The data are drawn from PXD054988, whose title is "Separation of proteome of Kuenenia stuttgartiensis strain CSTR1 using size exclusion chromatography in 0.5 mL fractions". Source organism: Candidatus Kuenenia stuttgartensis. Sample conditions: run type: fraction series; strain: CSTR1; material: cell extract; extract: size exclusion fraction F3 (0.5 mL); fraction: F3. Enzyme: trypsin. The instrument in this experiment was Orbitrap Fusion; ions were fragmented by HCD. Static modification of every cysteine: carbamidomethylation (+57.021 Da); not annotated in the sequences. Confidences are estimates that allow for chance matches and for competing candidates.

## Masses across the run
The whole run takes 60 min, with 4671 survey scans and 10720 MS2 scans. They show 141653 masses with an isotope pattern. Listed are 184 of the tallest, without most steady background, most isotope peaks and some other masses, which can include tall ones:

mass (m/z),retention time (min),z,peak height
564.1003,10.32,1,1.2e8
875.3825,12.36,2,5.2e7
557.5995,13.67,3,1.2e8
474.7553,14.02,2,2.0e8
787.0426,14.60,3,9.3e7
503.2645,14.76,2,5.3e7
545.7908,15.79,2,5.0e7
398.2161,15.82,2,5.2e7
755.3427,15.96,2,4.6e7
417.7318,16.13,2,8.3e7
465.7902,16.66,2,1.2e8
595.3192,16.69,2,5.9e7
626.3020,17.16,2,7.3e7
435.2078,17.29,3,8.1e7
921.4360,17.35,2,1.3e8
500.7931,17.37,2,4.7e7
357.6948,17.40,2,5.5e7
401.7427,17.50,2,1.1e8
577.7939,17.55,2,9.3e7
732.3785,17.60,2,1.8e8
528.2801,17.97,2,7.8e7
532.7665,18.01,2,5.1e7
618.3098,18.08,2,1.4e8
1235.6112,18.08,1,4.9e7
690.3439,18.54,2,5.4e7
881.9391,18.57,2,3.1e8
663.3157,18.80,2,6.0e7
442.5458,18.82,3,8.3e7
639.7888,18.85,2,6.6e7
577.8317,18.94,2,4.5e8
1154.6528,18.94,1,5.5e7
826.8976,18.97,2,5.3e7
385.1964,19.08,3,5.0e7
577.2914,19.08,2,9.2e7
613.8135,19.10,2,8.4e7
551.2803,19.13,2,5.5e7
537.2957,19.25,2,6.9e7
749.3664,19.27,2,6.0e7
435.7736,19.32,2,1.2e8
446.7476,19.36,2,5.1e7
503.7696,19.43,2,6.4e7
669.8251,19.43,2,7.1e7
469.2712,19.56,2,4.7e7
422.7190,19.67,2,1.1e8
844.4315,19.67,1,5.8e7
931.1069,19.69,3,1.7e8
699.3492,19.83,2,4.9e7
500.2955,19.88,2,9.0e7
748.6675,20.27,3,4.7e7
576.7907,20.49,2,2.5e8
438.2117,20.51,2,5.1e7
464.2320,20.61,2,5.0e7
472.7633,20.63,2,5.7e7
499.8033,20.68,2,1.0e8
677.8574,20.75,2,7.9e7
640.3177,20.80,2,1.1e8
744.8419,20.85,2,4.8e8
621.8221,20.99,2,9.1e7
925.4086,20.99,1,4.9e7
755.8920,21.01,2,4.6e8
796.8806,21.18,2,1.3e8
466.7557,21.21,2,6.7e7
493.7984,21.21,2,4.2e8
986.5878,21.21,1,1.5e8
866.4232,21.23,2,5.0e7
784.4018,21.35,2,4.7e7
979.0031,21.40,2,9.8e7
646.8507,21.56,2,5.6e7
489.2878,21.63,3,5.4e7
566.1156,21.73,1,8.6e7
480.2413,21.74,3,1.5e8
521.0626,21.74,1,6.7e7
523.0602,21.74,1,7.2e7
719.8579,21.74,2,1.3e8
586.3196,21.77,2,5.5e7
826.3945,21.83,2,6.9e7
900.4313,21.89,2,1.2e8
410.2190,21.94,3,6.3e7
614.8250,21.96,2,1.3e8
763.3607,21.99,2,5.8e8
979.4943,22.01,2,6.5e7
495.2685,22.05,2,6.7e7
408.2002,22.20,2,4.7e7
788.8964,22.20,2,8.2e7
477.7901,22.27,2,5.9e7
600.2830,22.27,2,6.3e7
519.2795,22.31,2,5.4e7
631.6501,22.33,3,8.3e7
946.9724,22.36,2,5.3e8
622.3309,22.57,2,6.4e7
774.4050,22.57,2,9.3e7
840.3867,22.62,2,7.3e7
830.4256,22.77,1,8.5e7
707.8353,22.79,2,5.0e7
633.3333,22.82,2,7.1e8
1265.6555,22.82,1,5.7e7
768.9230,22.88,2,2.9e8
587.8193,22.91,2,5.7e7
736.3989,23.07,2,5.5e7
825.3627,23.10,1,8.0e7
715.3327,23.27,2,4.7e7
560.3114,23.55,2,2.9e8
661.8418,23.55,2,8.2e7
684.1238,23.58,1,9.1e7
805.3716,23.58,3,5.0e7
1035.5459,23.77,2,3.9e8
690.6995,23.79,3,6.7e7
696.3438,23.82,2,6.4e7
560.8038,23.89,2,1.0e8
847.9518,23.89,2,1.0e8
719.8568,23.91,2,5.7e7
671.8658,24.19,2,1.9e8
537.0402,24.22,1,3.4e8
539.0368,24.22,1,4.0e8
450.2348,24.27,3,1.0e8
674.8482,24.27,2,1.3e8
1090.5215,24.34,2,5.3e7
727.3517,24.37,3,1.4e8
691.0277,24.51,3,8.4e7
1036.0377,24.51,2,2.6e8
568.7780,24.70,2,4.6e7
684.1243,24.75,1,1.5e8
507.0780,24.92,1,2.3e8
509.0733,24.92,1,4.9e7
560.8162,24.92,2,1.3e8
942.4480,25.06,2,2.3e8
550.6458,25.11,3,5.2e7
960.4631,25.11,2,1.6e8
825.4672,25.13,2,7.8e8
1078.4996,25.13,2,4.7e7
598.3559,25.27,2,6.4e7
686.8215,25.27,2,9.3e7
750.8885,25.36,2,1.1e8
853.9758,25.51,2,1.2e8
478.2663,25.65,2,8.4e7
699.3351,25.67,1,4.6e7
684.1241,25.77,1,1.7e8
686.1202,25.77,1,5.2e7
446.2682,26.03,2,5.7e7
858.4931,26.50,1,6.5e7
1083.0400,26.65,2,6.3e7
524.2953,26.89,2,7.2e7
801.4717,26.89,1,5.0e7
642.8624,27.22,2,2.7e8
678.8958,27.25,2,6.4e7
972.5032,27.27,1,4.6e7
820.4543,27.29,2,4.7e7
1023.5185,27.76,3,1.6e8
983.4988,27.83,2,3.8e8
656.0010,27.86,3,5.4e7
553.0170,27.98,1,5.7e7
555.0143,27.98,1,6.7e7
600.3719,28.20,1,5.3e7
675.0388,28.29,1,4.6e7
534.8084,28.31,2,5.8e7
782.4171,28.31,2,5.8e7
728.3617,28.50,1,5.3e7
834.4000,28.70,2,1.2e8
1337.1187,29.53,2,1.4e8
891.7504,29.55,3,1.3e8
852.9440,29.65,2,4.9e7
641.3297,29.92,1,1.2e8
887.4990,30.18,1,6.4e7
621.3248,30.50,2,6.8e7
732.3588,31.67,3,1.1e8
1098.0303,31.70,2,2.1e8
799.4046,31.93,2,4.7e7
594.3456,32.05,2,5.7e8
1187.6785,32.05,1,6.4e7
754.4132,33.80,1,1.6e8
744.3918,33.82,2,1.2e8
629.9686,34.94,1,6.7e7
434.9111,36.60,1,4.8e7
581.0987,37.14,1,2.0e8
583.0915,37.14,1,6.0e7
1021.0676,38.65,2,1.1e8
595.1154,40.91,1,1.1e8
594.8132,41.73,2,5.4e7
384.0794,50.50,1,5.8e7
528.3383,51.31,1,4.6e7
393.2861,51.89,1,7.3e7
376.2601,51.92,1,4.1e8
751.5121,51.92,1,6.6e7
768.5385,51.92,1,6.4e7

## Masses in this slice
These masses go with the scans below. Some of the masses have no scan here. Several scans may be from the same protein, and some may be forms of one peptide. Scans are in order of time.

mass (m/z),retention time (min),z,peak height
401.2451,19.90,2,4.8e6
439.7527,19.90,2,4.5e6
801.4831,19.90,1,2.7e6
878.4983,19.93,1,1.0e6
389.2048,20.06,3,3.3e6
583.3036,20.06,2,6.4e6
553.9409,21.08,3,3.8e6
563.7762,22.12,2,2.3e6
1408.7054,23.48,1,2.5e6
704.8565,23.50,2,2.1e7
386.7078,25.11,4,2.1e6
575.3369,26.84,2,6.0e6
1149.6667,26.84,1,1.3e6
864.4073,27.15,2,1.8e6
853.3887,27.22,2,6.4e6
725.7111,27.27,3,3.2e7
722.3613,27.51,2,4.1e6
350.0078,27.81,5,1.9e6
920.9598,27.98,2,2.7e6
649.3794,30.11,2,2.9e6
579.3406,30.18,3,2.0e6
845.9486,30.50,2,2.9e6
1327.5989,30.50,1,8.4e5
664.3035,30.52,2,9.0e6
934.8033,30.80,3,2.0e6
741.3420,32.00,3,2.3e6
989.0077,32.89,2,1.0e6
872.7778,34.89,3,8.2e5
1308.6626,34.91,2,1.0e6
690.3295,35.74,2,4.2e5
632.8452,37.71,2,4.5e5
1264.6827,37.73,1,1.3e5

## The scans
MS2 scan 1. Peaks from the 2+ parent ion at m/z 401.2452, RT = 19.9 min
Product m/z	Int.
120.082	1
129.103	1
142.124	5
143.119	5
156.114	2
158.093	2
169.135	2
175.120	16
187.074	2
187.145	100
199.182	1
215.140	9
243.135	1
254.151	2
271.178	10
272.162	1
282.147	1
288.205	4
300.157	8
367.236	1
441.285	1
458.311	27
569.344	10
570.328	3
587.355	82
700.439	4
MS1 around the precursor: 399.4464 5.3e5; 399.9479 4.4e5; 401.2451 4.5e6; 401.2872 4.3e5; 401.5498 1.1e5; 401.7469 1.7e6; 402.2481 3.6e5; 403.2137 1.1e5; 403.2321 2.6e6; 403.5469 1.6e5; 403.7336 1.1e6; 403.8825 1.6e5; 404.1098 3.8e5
Proposed sequence: TIEGIIR [90%]
Annotation: [(187.145, "a2"), (587.355, "y5"), (458.311, "y4"), (175.120, "y1"), (271.178, "y2-NH3"), (569.344, "y5-H2O"), (215.140, "b2"), (300.157, "internal-IEG"), (700.439, "y6"), (288.205, "y2"), (570.328, "y5-NH3"), (158.093, "y1-NH3"), (187.074, "internal-EG"), (441.285, "y4-NH3"), (282.147, "internal-IEG-H2O"), (243.135, "internal-IE")]

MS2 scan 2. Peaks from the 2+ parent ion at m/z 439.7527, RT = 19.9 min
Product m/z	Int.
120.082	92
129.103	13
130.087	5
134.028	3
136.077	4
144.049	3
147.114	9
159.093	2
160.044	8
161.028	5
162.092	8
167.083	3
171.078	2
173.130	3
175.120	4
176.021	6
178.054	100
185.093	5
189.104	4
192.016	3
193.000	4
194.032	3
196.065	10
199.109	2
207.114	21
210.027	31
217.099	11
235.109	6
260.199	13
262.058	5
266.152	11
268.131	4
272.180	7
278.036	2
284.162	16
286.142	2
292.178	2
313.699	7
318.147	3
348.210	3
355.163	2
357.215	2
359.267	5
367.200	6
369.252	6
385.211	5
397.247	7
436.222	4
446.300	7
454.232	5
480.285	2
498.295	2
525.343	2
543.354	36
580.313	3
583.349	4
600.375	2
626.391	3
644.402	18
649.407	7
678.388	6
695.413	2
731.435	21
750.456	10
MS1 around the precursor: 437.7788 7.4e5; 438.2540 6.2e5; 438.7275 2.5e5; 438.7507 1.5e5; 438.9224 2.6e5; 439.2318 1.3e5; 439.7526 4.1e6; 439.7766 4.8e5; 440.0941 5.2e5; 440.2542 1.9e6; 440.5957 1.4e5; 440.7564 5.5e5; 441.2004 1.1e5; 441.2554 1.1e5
Proposed sequence: FSTPSVIK [99%]
Annotation: [(120.082, "imm. F"), (543.354, "y5"), (731.435, "y7"), (207.114, "a2"), (644.402, "y6"), (284.162, "internal-PSV"), (129.103, "y1-H2O"), (260.199, "y2"), (266.152, "internal-PSV-H2O"), (217.099, "b2-H2O"), (147.114, "y1"), (313.699, "y6-H2O(2+)"), (272.180, "y5(2+)"), (446.300, "y4"), (397.247, "internal-PSVI"), (235.109, "b2"), (385.211, "internal-TPSV"), (130.087, "y1-NH3"), (359.267, "y3"), (185.093, "internal-PS"), (268.131, "internal-STP-H2O"), (167.083, "internal-PS-H2O"), (318.147, "b3-H2O"), (626.391, "y6-H2O"), (525.343, "y5-H2O"), (199.109, "internal-TP"), (357.215, "y7-H2O(2+)"), (286.142, "internal-STP")]

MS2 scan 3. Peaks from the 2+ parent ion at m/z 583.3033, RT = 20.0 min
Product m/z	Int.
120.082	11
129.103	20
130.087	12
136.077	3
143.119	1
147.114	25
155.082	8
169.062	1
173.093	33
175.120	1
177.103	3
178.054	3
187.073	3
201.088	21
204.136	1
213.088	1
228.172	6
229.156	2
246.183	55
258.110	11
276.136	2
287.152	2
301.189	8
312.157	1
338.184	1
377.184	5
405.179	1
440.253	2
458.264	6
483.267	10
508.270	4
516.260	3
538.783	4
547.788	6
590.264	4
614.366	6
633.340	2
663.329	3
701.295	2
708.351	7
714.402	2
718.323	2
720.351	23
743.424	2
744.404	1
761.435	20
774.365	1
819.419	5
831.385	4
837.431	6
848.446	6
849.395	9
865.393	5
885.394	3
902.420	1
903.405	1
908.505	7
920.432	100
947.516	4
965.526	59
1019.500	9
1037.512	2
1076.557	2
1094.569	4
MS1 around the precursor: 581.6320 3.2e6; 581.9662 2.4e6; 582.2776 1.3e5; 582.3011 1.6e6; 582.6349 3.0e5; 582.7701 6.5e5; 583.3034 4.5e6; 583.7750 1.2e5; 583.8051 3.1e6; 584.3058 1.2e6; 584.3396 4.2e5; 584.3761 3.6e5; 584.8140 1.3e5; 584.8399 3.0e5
Proposed sequence: AEGFFRPDVK [99%]
Annotation: [(920.432, "b8"), (965.526, "y8"), (246.183, "y2"), (173.093, "a2"), (147.114, "y1"), (201.088, "b2"), (761.435, "y6"), (129.103, "y1-H2O"), (130.087, "y1-NH3"), (120.082, "imm. F"), (258.110, "b3"), (483.267, "y8(2+)"), (1019.500, "b9"), (908.505, "y7"), (708.351, "b6"), (547.788, "y9(2+)"), (614.366, "y5"), (228.172, "y2-H2O"), (458.264, "y4"), (377.184, "a4"), (947.516, "y8-H2O"), (1094.569, "y9"), (538.783, "y9-H2O(2+)"), (508.270, "internal-GFFR"), (187.073, "internal-EG"), (516.260, "internal-FRPD"), (440.253, "y4-H2O"), (1076.557, "y9-H2O"), (743.424, "y6-H2O"), (229.156, "y2-NH3"), (169.062, "internal-EG-H2O"), (213.088, "internal-PD"), (902.420, "b8-H2O"), (405.179, "b4"), (903.405, "b8-NH3"), (312.157, "internal-PDV"), (744.404, "y6-NH3")]

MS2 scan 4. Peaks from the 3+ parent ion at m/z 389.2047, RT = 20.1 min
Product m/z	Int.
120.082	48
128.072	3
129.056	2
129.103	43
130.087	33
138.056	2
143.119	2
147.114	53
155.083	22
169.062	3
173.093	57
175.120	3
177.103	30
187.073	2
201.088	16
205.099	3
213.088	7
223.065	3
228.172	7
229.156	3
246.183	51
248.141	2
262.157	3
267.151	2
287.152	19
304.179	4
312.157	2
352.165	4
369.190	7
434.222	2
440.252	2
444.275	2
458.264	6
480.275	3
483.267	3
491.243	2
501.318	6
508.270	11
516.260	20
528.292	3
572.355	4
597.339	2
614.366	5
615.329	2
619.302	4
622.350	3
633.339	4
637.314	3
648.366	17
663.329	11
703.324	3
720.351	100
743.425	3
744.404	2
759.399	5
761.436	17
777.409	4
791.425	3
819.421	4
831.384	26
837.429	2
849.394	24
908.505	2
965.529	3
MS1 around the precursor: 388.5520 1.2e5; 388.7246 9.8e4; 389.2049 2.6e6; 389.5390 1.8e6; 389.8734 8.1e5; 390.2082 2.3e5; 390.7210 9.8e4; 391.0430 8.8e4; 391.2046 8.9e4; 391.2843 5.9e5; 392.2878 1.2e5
Same neutral mass as scan 3, at another charge and at about the same time. Recurring here: that scan's y1, y2, y4, y5, y6, y7, y8 and y8(2+).
Proposed sequence: AEGFFRPDVK [99%]
Annotation: [(173.093, "a2"), (147.114, "y1"), (246.183, "y2"), (120.082, "imm. F"), (129.103, "y1-H2O"), (130.087, "y1-NH3"), (177.103, "internal-GF-CO"), (516.260, "internal-FRPD"), (761.436, "y6"), (201.088, "b2"), (508.270, "internal-GFFR"), (213.088, "internal-PD"), (369.190, "internal-RPD"), (228.172, "y2-H2O"), (458.264, "y4"), (614.366, "y5"), (304.179, "internal-FR"), (205.099, "internal-GF"), (483.267, "y8(2+)"), (743.425, "y6-H2O"), (169.062, "internal-EG-H2O"), (965.529, "y8"), (229.156, "y2-NH3"), (440.252, "y4-H2O"), (312.157, "internal-PDV"), (744.404, "y6-NH3"), (187.073, "internal-EG"), (597.339, "y5-NH3"), (908.505, "y7")]

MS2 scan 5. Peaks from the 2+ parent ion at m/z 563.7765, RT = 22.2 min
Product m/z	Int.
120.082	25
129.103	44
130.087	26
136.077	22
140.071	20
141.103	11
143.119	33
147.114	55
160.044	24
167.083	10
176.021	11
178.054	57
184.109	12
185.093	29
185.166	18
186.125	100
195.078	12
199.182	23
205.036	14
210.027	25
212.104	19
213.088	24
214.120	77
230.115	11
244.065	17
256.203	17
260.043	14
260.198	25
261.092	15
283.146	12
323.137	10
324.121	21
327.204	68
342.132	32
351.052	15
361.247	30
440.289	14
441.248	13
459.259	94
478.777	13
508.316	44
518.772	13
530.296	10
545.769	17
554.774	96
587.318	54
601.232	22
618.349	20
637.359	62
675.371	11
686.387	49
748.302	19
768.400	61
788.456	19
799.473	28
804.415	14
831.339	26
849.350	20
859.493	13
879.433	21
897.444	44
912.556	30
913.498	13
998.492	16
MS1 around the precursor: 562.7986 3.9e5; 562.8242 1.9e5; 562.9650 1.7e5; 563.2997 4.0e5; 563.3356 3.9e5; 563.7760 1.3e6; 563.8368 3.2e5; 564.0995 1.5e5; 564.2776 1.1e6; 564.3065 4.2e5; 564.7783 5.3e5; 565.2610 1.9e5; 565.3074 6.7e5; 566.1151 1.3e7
Proposed sequence: QTEMEFTIK [99%]
Annotation: [(554.774, "prec-H2O(2+)"), (637.359, "y5"), (768.400, "y6"), (147.114, "y1"), (897.444, "y7"), (129.103, "y1-H2O"), (508.316, "y4"), (342.132, "b3-NH3"), (361.247, "y3"), (130.087, "y1-NH3"), (120.082, "imm. F"), (260.198, "y2"), (213.088, "b2-NH3"), (601.232, "b5-H2O"), (879.433, "y7-H2O"), (849.350, "b7-H2O"), (212.104, "b2-H2O"), (748.302, "b6-H2O"), (998.492, "y8"), (230.115, "b2")]

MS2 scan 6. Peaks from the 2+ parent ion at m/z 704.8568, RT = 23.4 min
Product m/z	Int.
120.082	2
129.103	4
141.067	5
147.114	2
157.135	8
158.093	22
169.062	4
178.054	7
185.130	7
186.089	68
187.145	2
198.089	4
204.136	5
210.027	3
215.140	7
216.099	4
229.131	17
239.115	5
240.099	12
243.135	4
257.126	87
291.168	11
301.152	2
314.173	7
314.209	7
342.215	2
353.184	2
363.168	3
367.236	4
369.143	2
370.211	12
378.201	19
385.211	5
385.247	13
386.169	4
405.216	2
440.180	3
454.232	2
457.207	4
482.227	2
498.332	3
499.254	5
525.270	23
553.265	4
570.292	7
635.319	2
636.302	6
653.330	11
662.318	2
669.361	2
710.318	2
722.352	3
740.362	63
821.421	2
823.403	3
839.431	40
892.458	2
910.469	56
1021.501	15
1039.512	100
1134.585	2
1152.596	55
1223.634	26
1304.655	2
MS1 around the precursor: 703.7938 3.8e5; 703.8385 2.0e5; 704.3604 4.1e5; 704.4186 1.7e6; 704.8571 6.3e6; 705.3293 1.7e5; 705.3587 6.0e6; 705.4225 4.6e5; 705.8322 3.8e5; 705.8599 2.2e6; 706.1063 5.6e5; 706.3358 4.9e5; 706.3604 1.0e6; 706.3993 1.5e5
Proposed sequence: NAAIEAVSQFSSGK [99%]
Annotation: [(1039.512, "y10"), (257.126, "b3"), (186.089, "b2"), (740.362, "y7"), (910.469, "y9"), (1152.596, "y11"), (839.431, "y8"), (1223.634, "y12"), (525.270, "y5"), (158.093, "a2"), (378.201, "y4"), (229.131, "a3"), (1021.501, "y10-H2O"), (370.211, "b4"), (240.099, "b3-NH3"), (291.168, "y3"), (653.330, "y6"), (157.135, "internal-AI-CO"), (185.130, "internal-AI"), (314.173, "internal-AIE"), (215.140, "internal-IE-CO"), (570.292, "b6"), (636.302, "y6-NH3"), (239.115, "b3-H2O"), (385.211, "internal-AAIE"), (204.136, "y2"), (499.254, "b5"), (129.103, "y1-H2O"), (243.135, "internal-IE"), (198.089, "internal-SQ-H2O"), (553.265, "b6-NH3"), (169.062, "b2-NH3"), (216.099, "internal-SQ"), (722.352, "y7-H2O"), (363.168, "internal-SQF"), (342.215, "a4"), (482.227, "b5-NH3"), (892.458, "y9-H2O"), (635.319, "y6-H2O"), (669.361, "b7"), (1134.585, "y11-H2O"), (120.082, "imm. F"), (821.421, "y8-H2O"), (353.184, "b4-NH3"), (147.114, "y1")]

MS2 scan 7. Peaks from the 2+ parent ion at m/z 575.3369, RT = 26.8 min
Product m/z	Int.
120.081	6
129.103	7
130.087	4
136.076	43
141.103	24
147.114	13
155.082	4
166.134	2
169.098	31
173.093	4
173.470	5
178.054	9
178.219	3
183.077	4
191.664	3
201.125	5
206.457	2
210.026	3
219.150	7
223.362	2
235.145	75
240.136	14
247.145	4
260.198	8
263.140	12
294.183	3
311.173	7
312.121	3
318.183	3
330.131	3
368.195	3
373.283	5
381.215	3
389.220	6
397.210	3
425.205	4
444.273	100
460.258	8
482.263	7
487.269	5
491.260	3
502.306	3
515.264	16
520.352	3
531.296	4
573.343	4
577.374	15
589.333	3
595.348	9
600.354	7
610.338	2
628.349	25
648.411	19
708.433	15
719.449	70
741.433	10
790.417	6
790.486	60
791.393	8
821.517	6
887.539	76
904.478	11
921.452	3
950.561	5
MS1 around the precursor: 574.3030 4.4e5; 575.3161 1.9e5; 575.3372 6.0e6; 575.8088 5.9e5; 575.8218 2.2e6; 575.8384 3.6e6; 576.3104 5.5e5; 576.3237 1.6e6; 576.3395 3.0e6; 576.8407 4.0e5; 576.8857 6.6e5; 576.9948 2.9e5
Proposed sequence: YVPAAAGFLIK [99%]
Annotation: [(444.273, "y9(2+)"), (887.539, "y9"), (235.145, "a2"), (719.449, "y7"), (790.486, "y8"), (136.076, "imm. Y"), (169.098, "internal-PA"), (141.103, "internal-PA-CO"), (648.411, "y6"), (515.264, "internal-PAAAGF"), (577.374, "y5"), (240.136, "internal-PAA"), (147.114, "y1"), (263.140, "b2"), (260.198, "y2"), (311.173, "internal-PAAA"), (129.103, "y1-H2O"), (120.081, "imm. F"), (389.220, "internal-AGFL"), (373.283, "y3"), (130.087, "y1-NH3"), (520.352, "y4"), (368.195, "internal-PAAAG"), (318.183, "internal-GFL")]
Probably mixed in: EAEILLTSFK (2+), giving y2 294.183, b3 330.131, y3 381.215, y4 482.263, y5 595.348, y6 708.433, y7 821.517, y8 950.561

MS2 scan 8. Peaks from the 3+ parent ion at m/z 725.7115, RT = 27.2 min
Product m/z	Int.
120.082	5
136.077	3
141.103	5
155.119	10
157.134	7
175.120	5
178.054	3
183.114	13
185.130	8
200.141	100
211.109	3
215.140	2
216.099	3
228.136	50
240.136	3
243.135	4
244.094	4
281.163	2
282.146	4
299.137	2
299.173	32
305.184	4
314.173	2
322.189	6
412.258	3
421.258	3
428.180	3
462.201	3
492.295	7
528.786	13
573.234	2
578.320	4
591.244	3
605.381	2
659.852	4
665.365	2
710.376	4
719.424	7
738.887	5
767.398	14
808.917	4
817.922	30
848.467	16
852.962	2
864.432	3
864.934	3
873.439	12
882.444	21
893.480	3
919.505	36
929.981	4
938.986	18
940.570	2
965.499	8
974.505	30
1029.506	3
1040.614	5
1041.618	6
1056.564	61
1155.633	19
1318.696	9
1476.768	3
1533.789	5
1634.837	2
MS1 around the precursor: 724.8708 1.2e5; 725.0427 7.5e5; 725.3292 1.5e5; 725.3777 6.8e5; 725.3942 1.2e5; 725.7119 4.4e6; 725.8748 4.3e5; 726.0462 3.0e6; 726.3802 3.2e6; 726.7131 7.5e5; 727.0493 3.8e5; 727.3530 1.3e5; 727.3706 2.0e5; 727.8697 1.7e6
Proposed sequence: NIALETGGTYVHAENIAVFR [99%]
Annotation: [(200.141, "a2"), (1056.564, "y9"), (228.136, "b2"), (919.505, "y8"), (299.173, "b3"), (974.505, "y18(2+)"), (817.922, "y15(2+)"), (882.444, "y16(2+)"), (1155.633, "y10"), (938.986, "y17(2+)"), (848.467, "y7"), (767.398, "y14(2+)"), (528.786, "y9(2+)"), (873.439, "y16-H2O(2+)"), (1318.696, "y11"), (965.499, "y18-H2O(2+)"), (185.130, "internal-IA"), (719.424, "y6"), (157.134, "internal-IA-CO"), (492.295, "y4"), (322.189, "y2"), (120.082, "imm. F"), (738.887, "y13(2+)"), (1533.789, "y14"), (175.120, "y1"), (808.917, "y15-H2O(2+)"), (244.094, "internal-EN"), (659.852, "y11(2+)"), (243.135, "internal-LE"), (578.320, "y10(2+)"), (929.981, "y17-H2O(2+)"), (710.376, "y12(2+)"), (282.146, "b3-NH3"), (136.077, "imm. Y"), (421.258, "y3"), (211.109, "b2-NH3"), (216.099, "internal-TGG"), (412.258, "b4"), (1476.768, "y13"), (605.381, "y5"), (215.140, "internal-LE-CO"), (1634.837, "y15"), (281.163, "b3-H2O"), (314.173, "internal-ALE")]

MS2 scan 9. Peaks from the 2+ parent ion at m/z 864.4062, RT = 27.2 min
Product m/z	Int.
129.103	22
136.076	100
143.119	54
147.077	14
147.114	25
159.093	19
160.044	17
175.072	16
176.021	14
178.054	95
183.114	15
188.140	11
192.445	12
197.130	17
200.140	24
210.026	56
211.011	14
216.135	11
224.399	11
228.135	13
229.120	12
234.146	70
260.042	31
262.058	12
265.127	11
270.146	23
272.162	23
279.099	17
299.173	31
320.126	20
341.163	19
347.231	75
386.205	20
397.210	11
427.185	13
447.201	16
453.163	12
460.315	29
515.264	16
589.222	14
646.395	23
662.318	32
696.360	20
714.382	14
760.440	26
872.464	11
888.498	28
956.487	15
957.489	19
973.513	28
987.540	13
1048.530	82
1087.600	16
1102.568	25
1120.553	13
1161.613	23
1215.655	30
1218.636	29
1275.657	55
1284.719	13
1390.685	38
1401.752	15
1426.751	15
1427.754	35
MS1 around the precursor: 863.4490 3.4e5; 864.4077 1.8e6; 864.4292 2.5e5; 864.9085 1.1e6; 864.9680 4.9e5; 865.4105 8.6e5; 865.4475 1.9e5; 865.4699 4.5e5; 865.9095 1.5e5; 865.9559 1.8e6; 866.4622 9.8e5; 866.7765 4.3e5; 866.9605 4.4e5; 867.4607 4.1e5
Proposed sequence: SSYDGGLCQNWILSK [99%]
Annotation: [(136.076, "imm. Y"), (1048.530, "y8"), (347.231, "y3"), (234.146, "y2"), (1275.657, "y11"), (1390.685, "y12"), (1218.636, "y10"), (460.315, "y4"), (888.498, "y7"), (760.440, "y6"), (147.114, "y1"), (646.395, "y5"), (1161.613, "y9"), (129.103, "y1-H2O"), (320.126, "b3-H2O"), (159.093, "imm. W"), (279.099, "internal-YD"), (175.072, "b2"), (147.077, "a2"), (589.222, "internal-CQNW"), (228.135, "internal-GGL"), (453.163, "b4"), (216.135, "y2-H2O")]

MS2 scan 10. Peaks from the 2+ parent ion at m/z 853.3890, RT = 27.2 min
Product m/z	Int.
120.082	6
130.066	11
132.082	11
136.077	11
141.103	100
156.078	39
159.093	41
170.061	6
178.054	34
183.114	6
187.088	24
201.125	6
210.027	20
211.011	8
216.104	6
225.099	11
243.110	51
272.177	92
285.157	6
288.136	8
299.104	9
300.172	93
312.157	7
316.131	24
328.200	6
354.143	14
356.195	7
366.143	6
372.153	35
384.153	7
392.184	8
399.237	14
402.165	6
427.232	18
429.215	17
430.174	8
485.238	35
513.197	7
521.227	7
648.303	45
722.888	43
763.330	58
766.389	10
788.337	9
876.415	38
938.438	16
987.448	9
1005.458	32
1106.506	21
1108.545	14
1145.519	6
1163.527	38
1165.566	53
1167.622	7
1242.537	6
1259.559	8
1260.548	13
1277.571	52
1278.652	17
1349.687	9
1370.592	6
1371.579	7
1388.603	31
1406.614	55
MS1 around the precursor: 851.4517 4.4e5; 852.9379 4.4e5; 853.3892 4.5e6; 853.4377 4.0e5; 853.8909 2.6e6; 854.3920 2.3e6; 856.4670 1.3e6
Proposed sequence: IWENGTEIDYLESH [99%]
Annotation: [(300.172, "b2"), (272.177, "a2"), (763.330, "y6"), (1406.614, "y12"), (1277.571, "y11"), (243.110, "y2"), (648.303, "y5"), (159.093, "imm. W"), (156.078, "y1"), (876.415, "y7"), (1163.527, "y10"), (372.153, "y3"), (485.238, "y4"), (1005.458, "y8"), (1388.603, "y12-H2O"), (316.131, "internal-WE"), (1106.506, "y9"), (429.215, "b3"), (354.143, "y3-H2O"), (1260.548, "y11-NH3"), (225.099, "y2-H2O"), (136.077, "imm. Y"), (987.448, "y8-H2O"), (788.337, "y13-NH3(2+)"), (288.136, "internal-WE-CO"), (1259.559, "y11-H2O"), (392.184, "internal-IDY"), (430.174, "internal-WEN"), (521.227, "internal-EIDY"), (402.165, "internal-ENGT"), (1145.519, "y10-H2O")]

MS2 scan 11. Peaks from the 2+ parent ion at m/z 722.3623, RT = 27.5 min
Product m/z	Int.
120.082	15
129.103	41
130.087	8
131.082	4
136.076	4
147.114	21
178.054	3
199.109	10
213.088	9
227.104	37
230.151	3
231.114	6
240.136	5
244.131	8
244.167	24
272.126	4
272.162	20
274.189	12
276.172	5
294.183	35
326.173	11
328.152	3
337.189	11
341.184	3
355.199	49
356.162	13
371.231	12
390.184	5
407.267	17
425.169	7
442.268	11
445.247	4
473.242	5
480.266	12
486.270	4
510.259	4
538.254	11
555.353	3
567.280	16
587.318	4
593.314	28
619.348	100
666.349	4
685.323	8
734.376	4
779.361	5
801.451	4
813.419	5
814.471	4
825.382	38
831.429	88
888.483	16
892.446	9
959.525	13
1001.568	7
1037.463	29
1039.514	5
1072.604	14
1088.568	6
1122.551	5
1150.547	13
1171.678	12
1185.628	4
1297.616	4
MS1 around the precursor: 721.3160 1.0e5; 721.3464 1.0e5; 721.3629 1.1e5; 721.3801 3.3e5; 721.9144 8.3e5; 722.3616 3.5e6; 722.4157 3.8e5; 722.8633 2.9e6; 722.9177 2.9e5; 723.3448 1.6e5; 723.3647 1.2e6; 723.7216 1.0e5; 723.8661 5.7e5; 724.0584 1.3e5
Proposed sequence: [Gln->pyro-Glu]-QFPEKPDPDIFK [99%]
Annotation: [(619.348, "y5"), (831.429, "y7"), (355.199, "internal-PEK"), (129.103, "y1-H2O"), (825.382, "b7"), (227.104, "internal-PE"), (294.183, "y2"), (1037.463, "b9"), (593.314, "y10(2+)"), (147.114, "y1"), (407.267, "y3"), (567.280, "internal-PEKPD"), (120.082, "imm. F"), (959.525, "y8"), (356.162, "b3"), (1150.547, "b10"), (480.266, "y8(2+)"), (337.189, "internal-PEK-H2O"), (538.254, "internal-PDPDI"), (326.173, "internal-PDI"), (199.109, "internal-PE-CO"), (213.088, "internal-PD"), (130.087, "y1-NH3"), (685.323, "internal-PDPDIF"), (425.169, "internal-PDPD"), (1088.568, "y9"), (231.114, "a2"), (473.242, "internal-PDIF"), (813.419, "y7-H2O"), (1122.551, "a10"), (276.172, "y2-H2O"), (734.376, "y6"), (1185.628, "y10"), (1297.616, "b11"), (341.184, "internal-KPD")]

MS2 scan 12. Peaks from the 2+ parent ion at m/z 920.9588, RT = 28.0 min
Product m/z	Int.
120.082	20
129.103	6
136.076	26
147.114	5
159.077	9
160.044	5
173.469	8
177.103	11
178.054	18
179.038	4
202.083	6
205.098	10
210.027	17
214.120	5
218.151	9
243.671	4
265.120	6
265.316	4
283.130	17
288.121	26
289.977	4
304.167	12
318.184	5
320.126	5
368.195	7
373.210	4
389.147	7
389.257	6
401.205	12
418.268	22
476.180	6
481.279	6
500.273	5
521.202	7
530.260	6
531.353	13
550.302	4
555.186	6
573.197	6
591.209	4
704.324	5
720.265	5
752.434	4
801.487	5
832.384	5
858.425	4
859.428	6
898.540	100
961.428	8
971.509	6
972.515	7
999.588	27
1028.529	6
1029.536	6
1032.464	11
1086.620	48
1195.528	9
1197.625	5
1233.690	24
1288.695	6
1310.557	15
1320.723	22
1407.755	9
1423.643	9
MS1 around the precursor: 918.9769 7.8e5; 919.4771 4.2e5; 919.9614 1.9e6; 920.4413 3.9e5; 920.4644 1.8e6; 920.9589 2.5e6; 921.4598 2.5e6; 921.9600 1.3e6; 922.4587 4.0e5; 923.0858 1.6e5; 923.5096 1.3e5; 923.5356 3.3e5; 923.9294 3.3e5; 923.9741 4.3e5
Proposed sequence: GFDNSSFSTPGNVISLAK [99%]
Annotation: [(898.540, "y9"), (1086.620, "y11"), (999.588, "y10"), (1233.690, "y12"), (418.268, "y4"), (1320.723, "y13"), (120.082, "imm. F"), (531.353, "y5"), (177.103, "a2"), (205.098, "b2"), (218.151, "y2"), (1407.755, "y14"), (521.202, "b5"), (368.195, "internal-PGNV"), (129.103, "y1-H2O"), (481.279, "internal-PGNVI"), (202.083, "internal-NS"), (320.126, "b3"), (147.114, "y1"), (801.487, "y8"), (214.120, "internal-NV"), (591.209, "b6-NH3")]

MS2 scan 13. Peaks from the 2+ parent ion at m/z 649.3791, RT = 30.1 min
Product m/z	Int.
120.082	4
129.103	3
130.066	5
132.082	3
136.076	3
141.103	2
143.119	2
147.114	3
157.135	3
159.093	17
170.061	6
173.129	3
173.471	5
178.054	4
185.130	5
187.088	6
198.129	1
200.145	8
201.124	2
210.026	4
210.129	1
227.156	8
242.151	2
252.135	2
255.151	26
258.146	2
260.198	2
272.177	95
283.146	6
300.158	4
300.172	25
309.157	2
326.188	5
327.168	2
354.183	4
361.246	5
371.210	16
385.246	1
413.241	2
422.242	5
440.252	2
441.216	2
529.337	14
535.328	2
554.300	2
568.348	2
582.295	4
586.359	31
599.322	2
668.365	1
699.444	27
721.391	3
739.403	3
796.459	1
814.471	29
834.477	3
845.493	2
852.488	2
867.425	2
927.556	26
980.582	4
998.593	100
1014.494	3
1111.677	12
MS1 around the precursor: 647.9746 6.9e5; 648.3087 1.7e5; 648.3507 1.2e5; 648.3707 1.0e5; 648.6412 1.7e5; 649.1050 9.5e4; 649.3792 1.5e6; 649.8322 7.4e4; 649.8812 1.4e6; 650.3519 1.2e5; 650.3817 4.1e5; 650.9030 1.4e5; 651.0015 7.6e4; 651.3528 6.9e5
Proposed sequence: WIALDIGPATIK [99%]
Annotation: [(998.593, "y10"), (272.177, "a2"), (586.359, "y6"), (814.471, "y8"), (699.444, "y7"), (927.556, "y9"), (300.172, "b2"), (159.093, "imm. W"), (371.210, "b3"), (529.337, "y5"), (1111.677, "y11"), (361.246, "y3"), (185.130, "internal-IA"), (980.582, "y10-H2O"), (300.158, "internal-ALD"), (157.135, "internal-IA-CO"), (147.114, "y1"), (129.103, "y1-H2O"), (413.241, "internal-IALD"), (260.198, "y2"), (327.168, "internal-GPAT"), (599.322, "b5"), (568.348, "y6-H2O"), (796.459, "y8-H2O")]

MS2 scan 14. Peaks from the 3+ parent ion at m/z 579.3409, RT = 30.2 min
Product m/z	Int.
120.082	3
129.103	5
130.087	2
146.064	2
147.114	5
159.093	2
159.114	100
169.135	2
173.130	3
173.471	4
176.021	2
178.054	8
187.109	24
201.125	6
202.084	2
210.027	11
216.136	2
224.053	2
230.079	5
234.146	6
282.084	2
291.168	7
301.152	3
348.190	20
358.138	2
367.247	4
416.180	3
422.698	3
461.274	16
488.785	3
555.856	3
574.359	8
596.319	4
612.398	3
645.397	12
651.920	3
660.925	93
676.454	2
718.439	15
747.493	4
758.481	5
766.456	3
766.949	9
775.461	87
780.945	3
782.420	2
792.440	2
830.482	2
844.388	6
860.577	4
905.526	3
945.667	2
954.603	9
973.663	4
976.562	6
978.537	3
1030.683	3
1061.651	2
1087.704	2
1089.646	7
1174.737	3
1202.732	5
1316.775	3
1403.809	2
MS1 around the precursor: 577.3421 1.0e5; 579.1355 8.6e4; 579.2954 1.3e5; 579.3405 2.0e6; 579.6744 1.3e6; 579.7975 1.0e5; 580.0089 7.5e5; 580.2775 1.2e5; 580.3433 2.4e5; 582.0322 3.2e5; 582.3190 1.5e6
Proposed sequence: SVNDPIRPVIAILGGSK [99%]
Annotation: [(159.114, "a2"), (660.925, "y13(2+)"), (775.461, "y15(2+)"), (187.109, "b2"), (348.190, "y4"), (461.274, "y5"), (718.439, "y14(2+)"), (645.397, "y7"), (954.603, "y10"), (766.949, "y15-NH3(2+)"), (574.359, "y6"), (291.168, "y3"), (234.146, "y2"), (230.079, "internal-ND"), (758.481, "y8"), (147.114, "y1"), (129.103, "y1-H2O"), (367.247, "internal-PIR"), (651.920, "y13-H2O(2+)"), (766.456, "y15-H2O(2+)"), (555.856, "y11(2+)"), (416.180, "b4"), (301.152, "b3"), (612.398, "y12(2+)"), (978.537, "b9"), (202.084, "internal-GGS"), (130.087, "y1-NH3"), (216.136, "y2-H2O"), (676.454, "internal-PIRPVI"), (782.420, "b7")]

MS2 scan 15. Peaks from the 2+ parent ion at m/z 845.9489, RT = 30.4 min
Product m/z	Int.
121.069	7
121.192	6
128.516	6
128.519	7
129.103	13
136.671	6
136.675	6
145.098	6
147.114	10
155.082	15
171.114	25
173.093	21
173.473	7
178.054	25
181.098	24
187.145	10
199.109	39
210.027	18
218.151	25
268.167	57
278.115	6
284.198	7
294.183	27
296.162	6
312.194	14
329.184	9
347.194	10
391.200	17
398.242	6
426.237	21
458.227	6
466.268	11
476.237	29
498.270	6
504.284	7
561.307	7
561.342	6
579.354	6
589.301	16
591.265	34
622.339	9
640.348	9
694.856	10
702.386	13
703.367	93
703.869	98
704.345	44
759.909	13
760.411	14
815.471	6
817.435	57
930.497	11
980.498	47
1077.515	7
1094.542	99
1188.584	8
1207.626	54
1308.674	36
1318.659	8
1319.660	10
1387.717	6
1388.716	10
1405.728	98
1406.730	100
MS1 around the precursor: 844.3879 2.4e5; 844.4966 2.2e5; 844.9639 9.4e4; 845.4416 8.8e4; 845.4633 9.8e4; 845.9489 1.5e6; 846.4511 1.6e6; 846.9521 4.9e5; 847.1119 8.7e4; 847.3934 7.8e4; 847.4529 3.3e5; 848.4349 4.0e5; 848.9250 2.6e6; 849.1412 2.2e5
Proposed sequence: ATLPTINYLLDEEAK [99%]
Annotation: [(1406.730, "y12 iso1"), (1094.542, "y9"), (703.869, "y12(2+) iso1"), (1405.728, "y12"), (703.367, "y12(2+)"), (268.167, "b3-H2O"), (817.435, "y7"), (1207.626, "y10"), (980.498, "y8"), (704.345, "y6"), (199.109, "internal-PT"), (1308.674, "y11"), (591.265, "y5"), (476.237, "y4"), (294.183, "internal-TLP-H2O"), (171.114, "internal-PT-CO"), (218.151, "y2"), (181.098, "internal-PT-H2O"), (426.237, "internal-PTIN"), (173.093, "b2"), (391.200, "internal-INY"), (589.301, "internal-PTINY"), (155.082, "b2-H2O"), (312.194, "internal-TLP"), (760.411, "y13(2+) iso1"), (129.103, "y1-H2O"), (759.909, "y13(2+)"), (702.386, "internal-PTINYL"), (466.268, "b5-H2O"), (694.856, "y12-NH3(2+)"), (147.114, "y1"), (347.194, "y3"), (1388.716, "y12-H2O iso1"), (329.184, "y3-H2O"), (504.284, "internal-INYL"), (1077.515, "y9-NH3"), (145.098, "a2"), (458.227, "y4-H2O"), (1387.717, "y12-H2O"), (579.354, "b6-H2O"), (278.115, "internal-NY")]

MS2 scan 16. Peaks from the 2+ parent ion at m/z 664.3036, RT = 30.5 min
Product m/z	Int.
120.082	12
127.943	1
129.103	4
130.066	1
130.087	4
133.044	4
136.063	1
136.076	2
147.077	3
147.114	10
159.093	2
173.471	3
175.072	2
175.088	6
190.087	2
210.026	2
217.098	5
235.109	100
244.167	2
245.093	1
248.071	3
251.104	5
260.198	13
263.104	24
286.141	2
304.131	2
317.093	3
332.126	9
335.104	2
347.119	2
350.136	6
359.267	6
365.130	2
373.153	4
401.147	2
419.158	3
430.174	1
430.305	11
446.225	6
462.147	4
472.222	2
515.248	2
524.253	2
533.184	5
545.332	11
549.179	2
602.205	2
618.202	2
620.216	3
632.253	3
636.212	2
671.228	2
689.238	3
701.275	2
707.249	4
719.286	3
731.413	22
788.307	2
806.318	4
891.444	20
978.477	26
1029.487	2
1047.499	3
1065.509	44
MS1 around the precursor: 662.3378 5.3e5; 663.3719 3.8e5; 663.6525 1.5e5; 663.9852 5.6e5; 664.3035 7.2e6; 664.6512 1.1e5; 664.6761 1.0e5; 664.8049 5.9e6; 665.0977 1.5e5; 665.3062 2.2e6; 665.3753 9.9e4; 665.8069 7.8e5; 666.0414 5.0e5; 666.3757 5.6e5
Proposed sequence: DFSSCWDAVLK [99%]
Annotation: [(235.109, "a2"), (1065.509, "y9"), (978.477, "y8"), (263.104, "b2"), (731.413, "y6"), (891.444, "y7"), (260.198, "y2"), (120.082, "imm. F"), (430.305, "y4"), (545.332, "y5"), (147.114, "y1"), (332.126, "b3-H2O"), (446.225, "y7(2+)"), (350.136, "b3"), (359.267, "y3"), (533.184, "internal-CWDA"), (462.147, "internal-CWD"), (133.044, "imm. C(cam)"), (129.103, "y1-H2O"), (373.153, "internal-WDA"), (130.087, "y1-NH3"), (317.093, "internal-SSC-H2O"), (1047.499, "y9-H2O"), (248.071, "internal-SC"), (147.077, "internal-SS-CO"), (419.158, "b4-H2O"), (286.141, "internal-DAV"), (472.222, "internal-WDAV"), (549.179, "internal-SCWD"), (159.093, "imm. W"), (524.253, "y9-H2O(2+)"), (175.072, "internal-SS"), (335.104, "internal-SSC"), (347.119, "internal-CW"), (245.093, "b2-H2O")]

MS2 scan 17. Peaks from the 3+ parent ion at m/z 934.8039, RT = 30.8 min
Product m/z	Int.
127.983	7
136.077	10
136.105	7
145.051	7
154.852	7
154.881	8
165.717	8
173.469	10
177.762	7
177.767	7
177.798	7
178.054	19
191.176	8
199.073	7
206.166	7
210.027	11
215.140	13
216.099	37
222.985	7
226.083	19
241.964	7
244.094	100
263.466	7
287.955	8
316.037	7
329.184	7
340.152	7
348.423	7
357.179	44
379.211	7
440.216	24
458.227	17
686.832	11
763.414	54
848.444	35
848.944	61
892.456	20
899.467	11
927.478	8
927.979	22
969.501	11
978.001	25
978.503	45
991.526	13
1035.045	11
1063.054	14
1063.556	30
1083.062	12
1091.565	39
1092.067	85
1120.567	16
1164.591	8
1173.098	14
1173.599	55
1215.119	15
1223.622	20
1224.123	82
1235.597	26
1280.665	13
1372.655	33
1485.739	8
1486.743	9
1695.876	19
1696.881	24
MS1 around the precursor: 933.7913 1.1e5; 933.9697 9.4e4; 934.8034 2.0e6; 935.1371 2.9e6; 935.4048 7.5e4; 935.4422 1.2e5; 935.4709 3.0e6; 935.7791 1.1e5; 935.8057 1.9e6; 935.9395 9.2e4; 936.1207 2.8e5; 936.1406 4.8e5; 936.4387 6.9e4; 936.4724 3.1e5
Proposed sequence: NEITYGGITGTPLLHDEVEPSSIFGR [99%]
Annotation: [(244.094, "b2"), (1092.067, "y21(2+) iso1"), (848.944, "y15(2+) iso1"), (763.414, "y7"), (978.503, "y18(2+) iso1"), (357.179, "b3"), (1091.565, "y21(2+)"), (216.099, "a2"), (848.444, "y15(2+)"), (1372.655, "y12"), (1063.556, "y20(2+) iso1"), (1235.597, "y11"), (978.001, "y18(2+)"), (440.216, "b4-H2O"), (1696.881, "y15 iso1"), (892.456, "y8"), (1223.622, "y23(2+)"), (226.083, "b2-H2O"), (1695.876, "y15"), (458.227, "b4"), (1120.567, "y10"), (1215.119, "y23-NH3(2+)"), (1063.054, "y20(2+)"), (1173.098, "y22(2+)"), (991.526, "y9"), (215.140, "internal-IT"), (1083.062, "y21-NH3(2+)"), (686.832, "y12(2+)"), (136.077, "imm. Y"), (1486.743, "y13 iso1"), (927.478, "y17(2+)"), (1485.739, "y13"), (1164.591, "y22-NH3(2+)"), (379.211, "y3"), (329.184, "a3"), (340.152, "b3-NH3")]

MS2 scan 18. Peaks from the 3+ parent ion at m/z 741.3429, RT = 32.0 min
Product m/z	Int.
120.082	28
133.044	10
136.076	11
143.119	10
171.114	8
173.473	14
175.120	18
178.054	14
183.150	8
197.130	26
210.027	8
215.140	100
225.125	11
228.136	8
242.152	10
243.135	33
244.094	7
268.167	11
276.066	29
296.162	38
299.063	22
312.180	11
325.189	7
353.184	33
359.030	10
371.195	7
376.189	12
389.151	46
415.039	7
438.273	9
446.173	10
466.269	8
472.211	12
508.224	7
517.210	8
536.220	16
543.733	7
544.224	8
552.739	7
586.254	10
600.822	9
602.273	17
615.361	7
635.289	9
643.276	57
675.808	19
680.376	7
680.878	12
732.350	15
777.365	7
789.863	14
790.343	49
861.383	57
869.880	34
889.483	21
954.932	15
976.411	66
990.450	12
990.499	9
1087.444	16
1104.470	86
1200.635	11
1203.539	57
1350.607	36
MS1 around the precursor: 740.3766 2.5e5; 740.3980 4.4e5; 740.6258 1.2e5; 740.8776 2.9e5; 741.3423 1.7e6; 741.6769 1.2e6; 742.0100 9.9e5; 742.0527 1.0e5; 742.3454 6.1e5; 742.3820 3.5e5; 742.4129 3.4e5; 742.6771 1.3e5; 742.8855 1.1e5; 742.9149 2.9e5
Proposed sequence: ELAGLCDLFVQDAFGNCHR [99%]
Annotation: [(215.140, "a2"), (1104.470, "y9"), (976.411, "y8"), (861.383, "y7"), (643.276, "y5"), (1203.539, "y10"), (790.343, "y6"), (389.151, "internal-LCD"), (296.162, "b3-H2O"), (1350.607, "y11"), (869.880, "y14(2+)"), (243.135, "b2"), (353.184, "b4-H2O"), (276.066, "internal-CD"), (120.082, "imm. F"), (675.808, "y11(2+)"), (175.120, "y1"), (602.273, "y10(2+)"), (1087.444, "y9-NH3"), (536.220, "internal-CDLF"), (732.350, "y12(2+)"), (954.932, "y16(2+)"), (789.863, "y13(2+)"), (472.211, "y3"), (990.450, "y17(2+)"), (376.189, "internal-DLF"), (225.125, "b2-H2O"), (312.180, "y2"), (446.173, "internal-GLCD"), (143.119, "internal-GL-CO"), (586.254, "y4"), (133.044, "imm. C(cam)"), (242.152, "internal-LAG"), (466.269, "b5-H2O"), (171.114, "internal-GL"), (544.224, "y9-NH3(2+)"), (228.136, "internal-VQ"), (552.739, "y9(2+)"), (371.195, "b4"), (244.094, "internal-QD"), (543.733, "y9-H2O(2+)")]

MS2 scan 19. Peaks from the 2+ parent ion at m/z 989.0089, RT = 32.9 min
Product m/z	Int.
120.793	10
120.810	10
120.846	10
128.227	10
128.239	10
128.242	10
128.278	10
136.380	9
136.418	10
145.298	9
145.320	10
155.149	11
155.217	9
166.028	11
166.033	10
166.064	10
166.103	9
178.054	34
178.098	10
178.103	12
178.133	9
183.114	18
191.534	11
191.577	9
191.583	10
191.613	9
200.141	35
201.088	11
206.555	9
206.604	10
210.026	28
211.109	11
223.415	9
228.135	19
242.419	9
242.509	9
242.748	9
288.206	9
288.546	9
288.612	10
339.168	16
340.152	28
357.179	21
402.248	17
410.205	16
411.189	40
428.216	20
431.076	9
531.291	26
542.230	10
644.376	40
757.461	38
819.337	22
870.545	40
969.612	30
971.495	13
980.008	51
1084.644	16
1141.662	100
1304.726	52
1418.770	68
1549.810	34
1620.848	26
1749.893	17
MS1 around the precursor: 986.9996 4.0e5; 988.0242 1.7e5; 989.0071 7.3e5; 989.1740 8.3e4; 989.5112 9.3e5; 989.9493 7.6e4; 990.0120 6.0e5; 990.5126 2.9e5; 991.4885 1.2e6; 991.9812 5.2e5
Proposed sequence: QVEAMNYGDVLLLENLR [99%]
Annotation: [(1141.662, "y10"), (1418.770, "y12"), (1304.726, "y11"), (980.008, "prec-H2O(2+)"), (644.376, "y5"), (411.189, "b4-NH3"), (870.545, "y7"), (757.461, "y6"), (200.141, "a2"), (1549.810, "y13"), (969.612, "y8"), (340.152, "b3-NH3"), (531.291, "y4"), (1620.848, "y14"), (819.337, "b7-NH3"), (357.179, "b3"), (428.216, "b4"), (228.135, "b2"), (402.248, "y3"), (1749.893, "y15"), (410.205, "b4-H2O"), (1084.644, "y9"), (339.168, "b3-H2O"), (201.088, "internal-EA"), (211.109, "b2-NH3"), (542.230, "b5-NH3"), (288.206, "y2")]

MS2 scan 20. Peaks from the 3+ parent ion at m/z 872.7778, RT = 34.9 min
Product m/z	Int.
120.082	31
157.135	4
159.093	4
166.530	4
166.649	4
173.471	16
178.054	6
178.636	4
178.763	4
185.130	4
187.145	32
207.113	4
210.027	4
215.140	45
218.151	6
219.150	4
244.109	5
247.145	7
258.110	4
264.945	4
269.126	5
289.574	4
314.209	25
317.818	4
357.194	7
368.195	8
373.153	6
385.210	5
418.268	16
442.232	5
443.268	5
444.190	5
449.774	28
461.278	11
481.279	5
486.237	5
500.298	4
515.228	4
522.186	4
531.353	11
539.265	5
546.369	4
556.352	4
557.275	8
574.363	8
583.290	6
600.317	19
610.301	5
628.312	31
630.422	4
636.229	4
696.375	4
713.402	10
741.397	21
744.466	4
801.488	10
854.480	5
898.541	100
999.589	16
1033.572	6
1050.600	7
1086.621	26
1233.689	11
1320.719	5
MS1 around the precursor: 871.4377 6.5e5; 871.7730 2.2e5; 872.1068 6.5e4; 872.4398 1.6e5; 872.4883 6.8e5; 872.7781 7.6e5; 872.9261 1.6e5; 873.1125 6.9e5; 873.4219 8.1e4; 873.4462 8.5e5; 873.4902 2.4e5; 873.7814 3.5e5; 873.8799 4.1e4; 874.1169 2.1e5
Compared with scan 12, the neutral mass is about 775.41 Da heavier. Recurring here: scan 12's y4, y5, y8, y9, y10, y11, y12 and y13.
Proposed sequence: TLVFLSDGFDNSSFSTPGNVISLAK [99%]
Annotation: [(898.541, "y9"), (215.140, "b2"), (187.145, "a2"), (120.082, "imm. F"), (449.774, "y9(2+)"), (1086.621, "y11"), (314.209, "b3"), (418.268, "y4"), (999.589, "y10"), (531.353, "y5"), (1233.689, "y12"), (461.278, "b4"), (801.488, "y8"), (574.363, "b5"), (368.195, "internal-PGNV"), (247.145, "internal-VF"), (218.151, "y2"), (481.279, "internal-PGNVI"), (443.268, "b4-H2O"), (269.126, "internal-PGN"), (1320.719, "y13"), (556.352, "b5-H2O"), (185.130, "internal-LA"), (630.422, "y6"), (744.466, "y7"), (546.369, "a5"), (157.135, "internal-LA-CO"), (219.150, "internal-VF-CO"), (500.298, "y10(2+)")]

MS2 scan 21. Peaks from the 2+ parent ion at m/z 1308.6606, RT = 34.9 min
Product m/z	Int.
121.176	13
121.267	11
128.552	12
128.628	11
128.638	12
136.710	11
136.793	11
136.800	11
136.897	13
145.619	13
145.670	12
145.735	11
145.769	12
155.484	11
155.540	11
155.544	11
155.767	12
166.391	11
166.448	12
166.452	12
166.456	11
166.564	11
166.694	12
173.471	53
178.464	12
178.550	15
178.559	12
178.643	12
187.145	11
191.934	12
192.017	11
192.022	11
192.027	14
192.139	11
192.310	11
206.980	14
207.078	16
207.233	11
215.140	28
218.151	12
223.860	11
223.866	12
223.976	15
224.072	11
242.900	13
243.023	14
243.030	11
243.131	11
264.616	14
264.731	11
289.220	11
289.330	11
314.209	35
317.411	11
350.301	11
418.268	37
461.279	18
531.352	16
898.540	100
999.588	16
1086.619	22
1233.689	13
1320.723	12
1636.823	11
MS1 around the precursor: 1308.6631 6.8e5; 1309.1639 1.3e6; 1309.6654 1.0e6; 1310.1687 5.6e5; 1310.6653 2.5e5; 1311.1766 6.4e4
The same neutral mass as scan 20, in a different charge state and at about the same time. The peaks in common include that scan's y2, y4, y5, y9, y10, y11, y12 and y13.
Proposed sequence: TLVFLSDGFDNSSFSTPGNVISLAK [99%]
Annotation: [(898.540, "y9"), (418.268, "y4"), (314.209, "b3"), (215.140, "b2"), (1086.619, "y11"), (461.279, "b4"), (531.352, "y5"), (999.588, "y10"), (1233.689, "y12"), (218.151, "y2"), (1320.723, "y13"), (187.145, "a2"), (1636.823, "y16")]

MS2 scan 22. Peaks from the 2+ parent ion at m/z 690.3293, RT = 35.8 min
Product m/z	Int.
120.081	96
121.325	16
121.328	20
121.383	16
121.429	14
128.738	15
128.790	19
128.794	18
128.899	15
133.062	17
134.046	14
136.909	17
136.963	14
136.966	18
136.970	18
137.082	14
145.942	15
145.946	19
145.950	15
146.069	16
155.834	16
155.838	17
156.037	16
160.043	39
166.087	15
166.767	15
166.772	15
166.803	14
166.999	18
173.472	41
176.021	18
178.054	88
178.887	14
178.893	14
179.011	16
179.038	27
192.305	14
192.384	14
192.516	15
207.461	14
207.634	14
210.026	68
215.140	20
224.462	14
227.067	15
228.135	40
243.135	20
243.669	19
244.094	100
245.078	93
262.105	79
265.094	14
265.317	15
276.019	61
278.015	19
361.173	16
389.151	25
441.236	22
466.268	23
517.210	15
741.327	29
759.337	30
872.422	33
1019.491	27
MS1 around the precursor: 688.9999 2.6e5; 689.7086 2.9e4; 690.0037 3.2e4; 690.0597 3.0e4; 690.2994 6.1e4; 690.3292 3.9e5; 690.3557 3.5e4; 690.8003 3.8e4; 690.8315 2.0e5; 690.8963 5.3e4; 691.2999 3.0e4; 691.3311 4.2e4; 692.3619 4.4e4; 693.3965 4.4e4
Compared with scan 18, the neutral mass is about 842.36 Da lighter. The peaks in common include that scan's b2. Moved by the same mass: scan 18's y8 to 134.046 (y1 here), y9 to 262.105 (y2 here), y10 to 361.173 (y3 here).
Proposed sequence: ELAGLCDLFVQD [99%]
Annotation: [(244.094, "y2-H2O"), (120.081, "imm. F"), (245.078, "y2-NH3"), (262.105, "y2"), (872.422, "b8"), (759.337, "b7"), (741.327, "b7-H2O"), (1019.491, "b9"), (389.151, "internal-LCD"), (466.268, "b5-H2O"), (243.135, "b2"), (215.140, "a2"), (361.173, "y3"), (134.046, "y1")]

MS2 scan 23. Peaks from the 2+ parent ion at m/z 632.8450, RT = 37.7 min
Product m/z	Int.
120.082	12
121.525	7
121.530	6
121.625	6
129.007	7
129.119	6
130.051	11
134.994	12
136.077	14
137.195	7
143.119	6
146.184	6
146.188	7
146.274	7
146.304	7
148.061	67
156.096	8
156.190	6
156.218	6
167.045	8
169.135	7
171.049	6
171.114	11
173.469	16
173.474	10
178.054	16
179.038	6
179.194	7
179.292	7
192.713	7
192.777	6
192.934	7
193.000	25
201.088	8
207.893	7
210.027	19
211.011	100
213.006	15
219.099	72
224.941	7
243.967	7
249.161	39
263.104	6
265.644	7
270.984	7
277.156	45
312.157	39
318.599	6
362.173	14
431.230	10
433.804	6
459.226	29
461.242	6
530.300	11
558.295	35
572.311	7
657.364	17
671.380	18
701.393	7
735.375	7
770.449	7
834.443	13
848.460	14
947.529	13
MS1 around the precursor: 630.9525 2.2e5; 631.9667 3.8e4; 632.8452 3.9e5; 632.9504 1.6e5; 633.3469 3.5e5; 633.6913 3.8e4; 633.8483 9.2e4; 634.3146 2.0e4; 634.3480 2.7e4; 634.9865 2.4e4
Proposed sequence: LYLPVDFVVAE [99%]
Annotation: [(219.099, "y2"), (148.061, "y1"), (277.156, "b2"), (249.161, "a2"), (312.157, "internal-PVD"), (558.295, "internal-PVDFV"), (459.226, "internal-PVDF"), (657.364, "internal-PVDFVV"), (362.173, "internal-VDF"), (136.077, "imm. Y"), (848.460, "b7"), (947.529, "b8"), (120.082, "imm. F"), (130.051, "y1-H2O"), (201.088, "y2-H2O"), (701.393, "b6"), (461.242, "internal-VDFV")]

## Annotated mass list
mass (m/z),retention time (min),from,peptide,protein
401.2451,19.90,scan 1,TIEGIIR,VWFA domain-containing protein (Q1PXY1)
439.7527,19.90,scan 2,FSTPSVIK,VWFA domain-containing protein (Q1PXY1)
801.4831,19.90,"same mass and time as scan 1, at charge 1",TIEGIIR,VWFA domain-containing protein (Q1PXY1)
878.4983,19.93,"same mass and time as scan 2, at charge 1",FSTPSVIK,VWFA domain-containing protein (Q1PXY1)
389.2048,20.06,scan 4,AEGFFRPDVK,VWFA domain-containing protein (Q1PXY1)
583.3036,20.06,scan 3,AEGFFRPDVK,VWFA domain-containing protein (Q1PXY1)
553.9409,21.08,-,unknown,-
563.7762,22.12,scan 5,QTEMEFTIK,VWFA domain-containing protein (Q1PXY1)
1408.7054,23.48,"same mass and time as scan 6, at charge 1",NAAIEAVSQFSSGK,VWFA domain-containing protein (Q1PXY1)
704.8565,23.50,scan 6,NAAIEAVSQFSSGK,VWFA domain-containing protein (Q1PXY1)
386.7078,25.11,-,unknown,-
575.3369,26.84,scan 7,YVPAAAGFLIK,Pgk
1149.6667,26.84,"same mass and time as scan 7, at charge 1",YVPAAAGFLIK,Pgk
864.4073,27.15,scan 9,SSYDGGLCQNWILSK,VWFA domain-containing protein (Q1PXY1)
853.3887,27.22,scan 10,IWENGTEIDYLESH,VWFA domain-containing protein (Q1PXY1)
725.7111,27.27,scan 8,NIALETGGTYVHAENIAVFR,VWFA domain-containing protein (Q1PXY1)
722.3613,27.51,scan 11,[Gln->pyro-Glu]-QFPEKPDPDIFK,VWFA domain-containing protein (Q1PXY1)
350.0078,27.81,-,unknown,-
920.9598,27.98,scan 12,GFDNSSFSTPGNVISLAK,VWFA domain-containing protein (Q1PXY1)
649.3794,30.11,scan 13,WIALDIGPATIK,Pgk
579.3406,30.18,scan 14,SVNDPIRPVIAILGGSK,Pgk
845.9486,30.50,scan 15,ATLPTINYLLDEEAK,Pgk
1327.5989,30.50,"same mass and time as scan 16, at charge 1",DFSSCWDAVLK,VWFA domain-containing protein (Q1PXY1)
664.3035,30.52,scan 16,DFSSCWDAVLK,VWFA domain-containing protein (Q1PXY1)
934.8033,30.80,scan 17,NEITYGGITGTPLLHDEVEPSSIFGR,VWFA domain-containing protein (Q1PXY1)
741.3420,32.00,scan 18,ELAGLCDLFVQDAFGNCHR,Pgk
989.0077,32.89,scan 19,QVEAMNYGDVLLLENLR,Pgk
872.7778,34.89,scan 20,TLVFLSDGFDNSSFSTPGNVISLAK,VWFA domain-containing protein (Q1PXY1)
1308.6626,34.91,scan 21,TLVFLSDGFDNSSFSTPGNVISLAK,VWFA domain-containing protein (Q1PXY1)
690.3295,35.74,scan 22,ELAGLCDLFVQD,Pgk
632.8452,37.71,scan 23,LYLPVDFVVAE,Pgk
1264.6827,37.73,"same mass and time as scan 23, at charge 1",LYLPVDFVVAE,Pgk

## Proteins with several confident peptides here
- Scans 1, 2, 3, 4, 5, 6, 8, 9, 10, 11, 12, 16, 17, 20 and 21: 13 peptides of VWFA domain-containing protein (KsCSTR_03400, Q1PXY1, Kuenenia stuttgartiensis). These scans cover residues 61-69, 74-83, 300-313, 386-399, 403-413, 417-453, 475-494, 527-567 and 603-617 of its 701 residues.
- Scans 7, 13, 14, 15, 18, 19, 22 and 23: 8 peptides of Phosphoglycerate kinase (Pgk, Q1PZ80, Kuenenia stuttgartiensis). These scans cover residues 40-54, 104-120, 135-153, 164-174, 183-199, 262-272 and 292-303 of its 397 residues.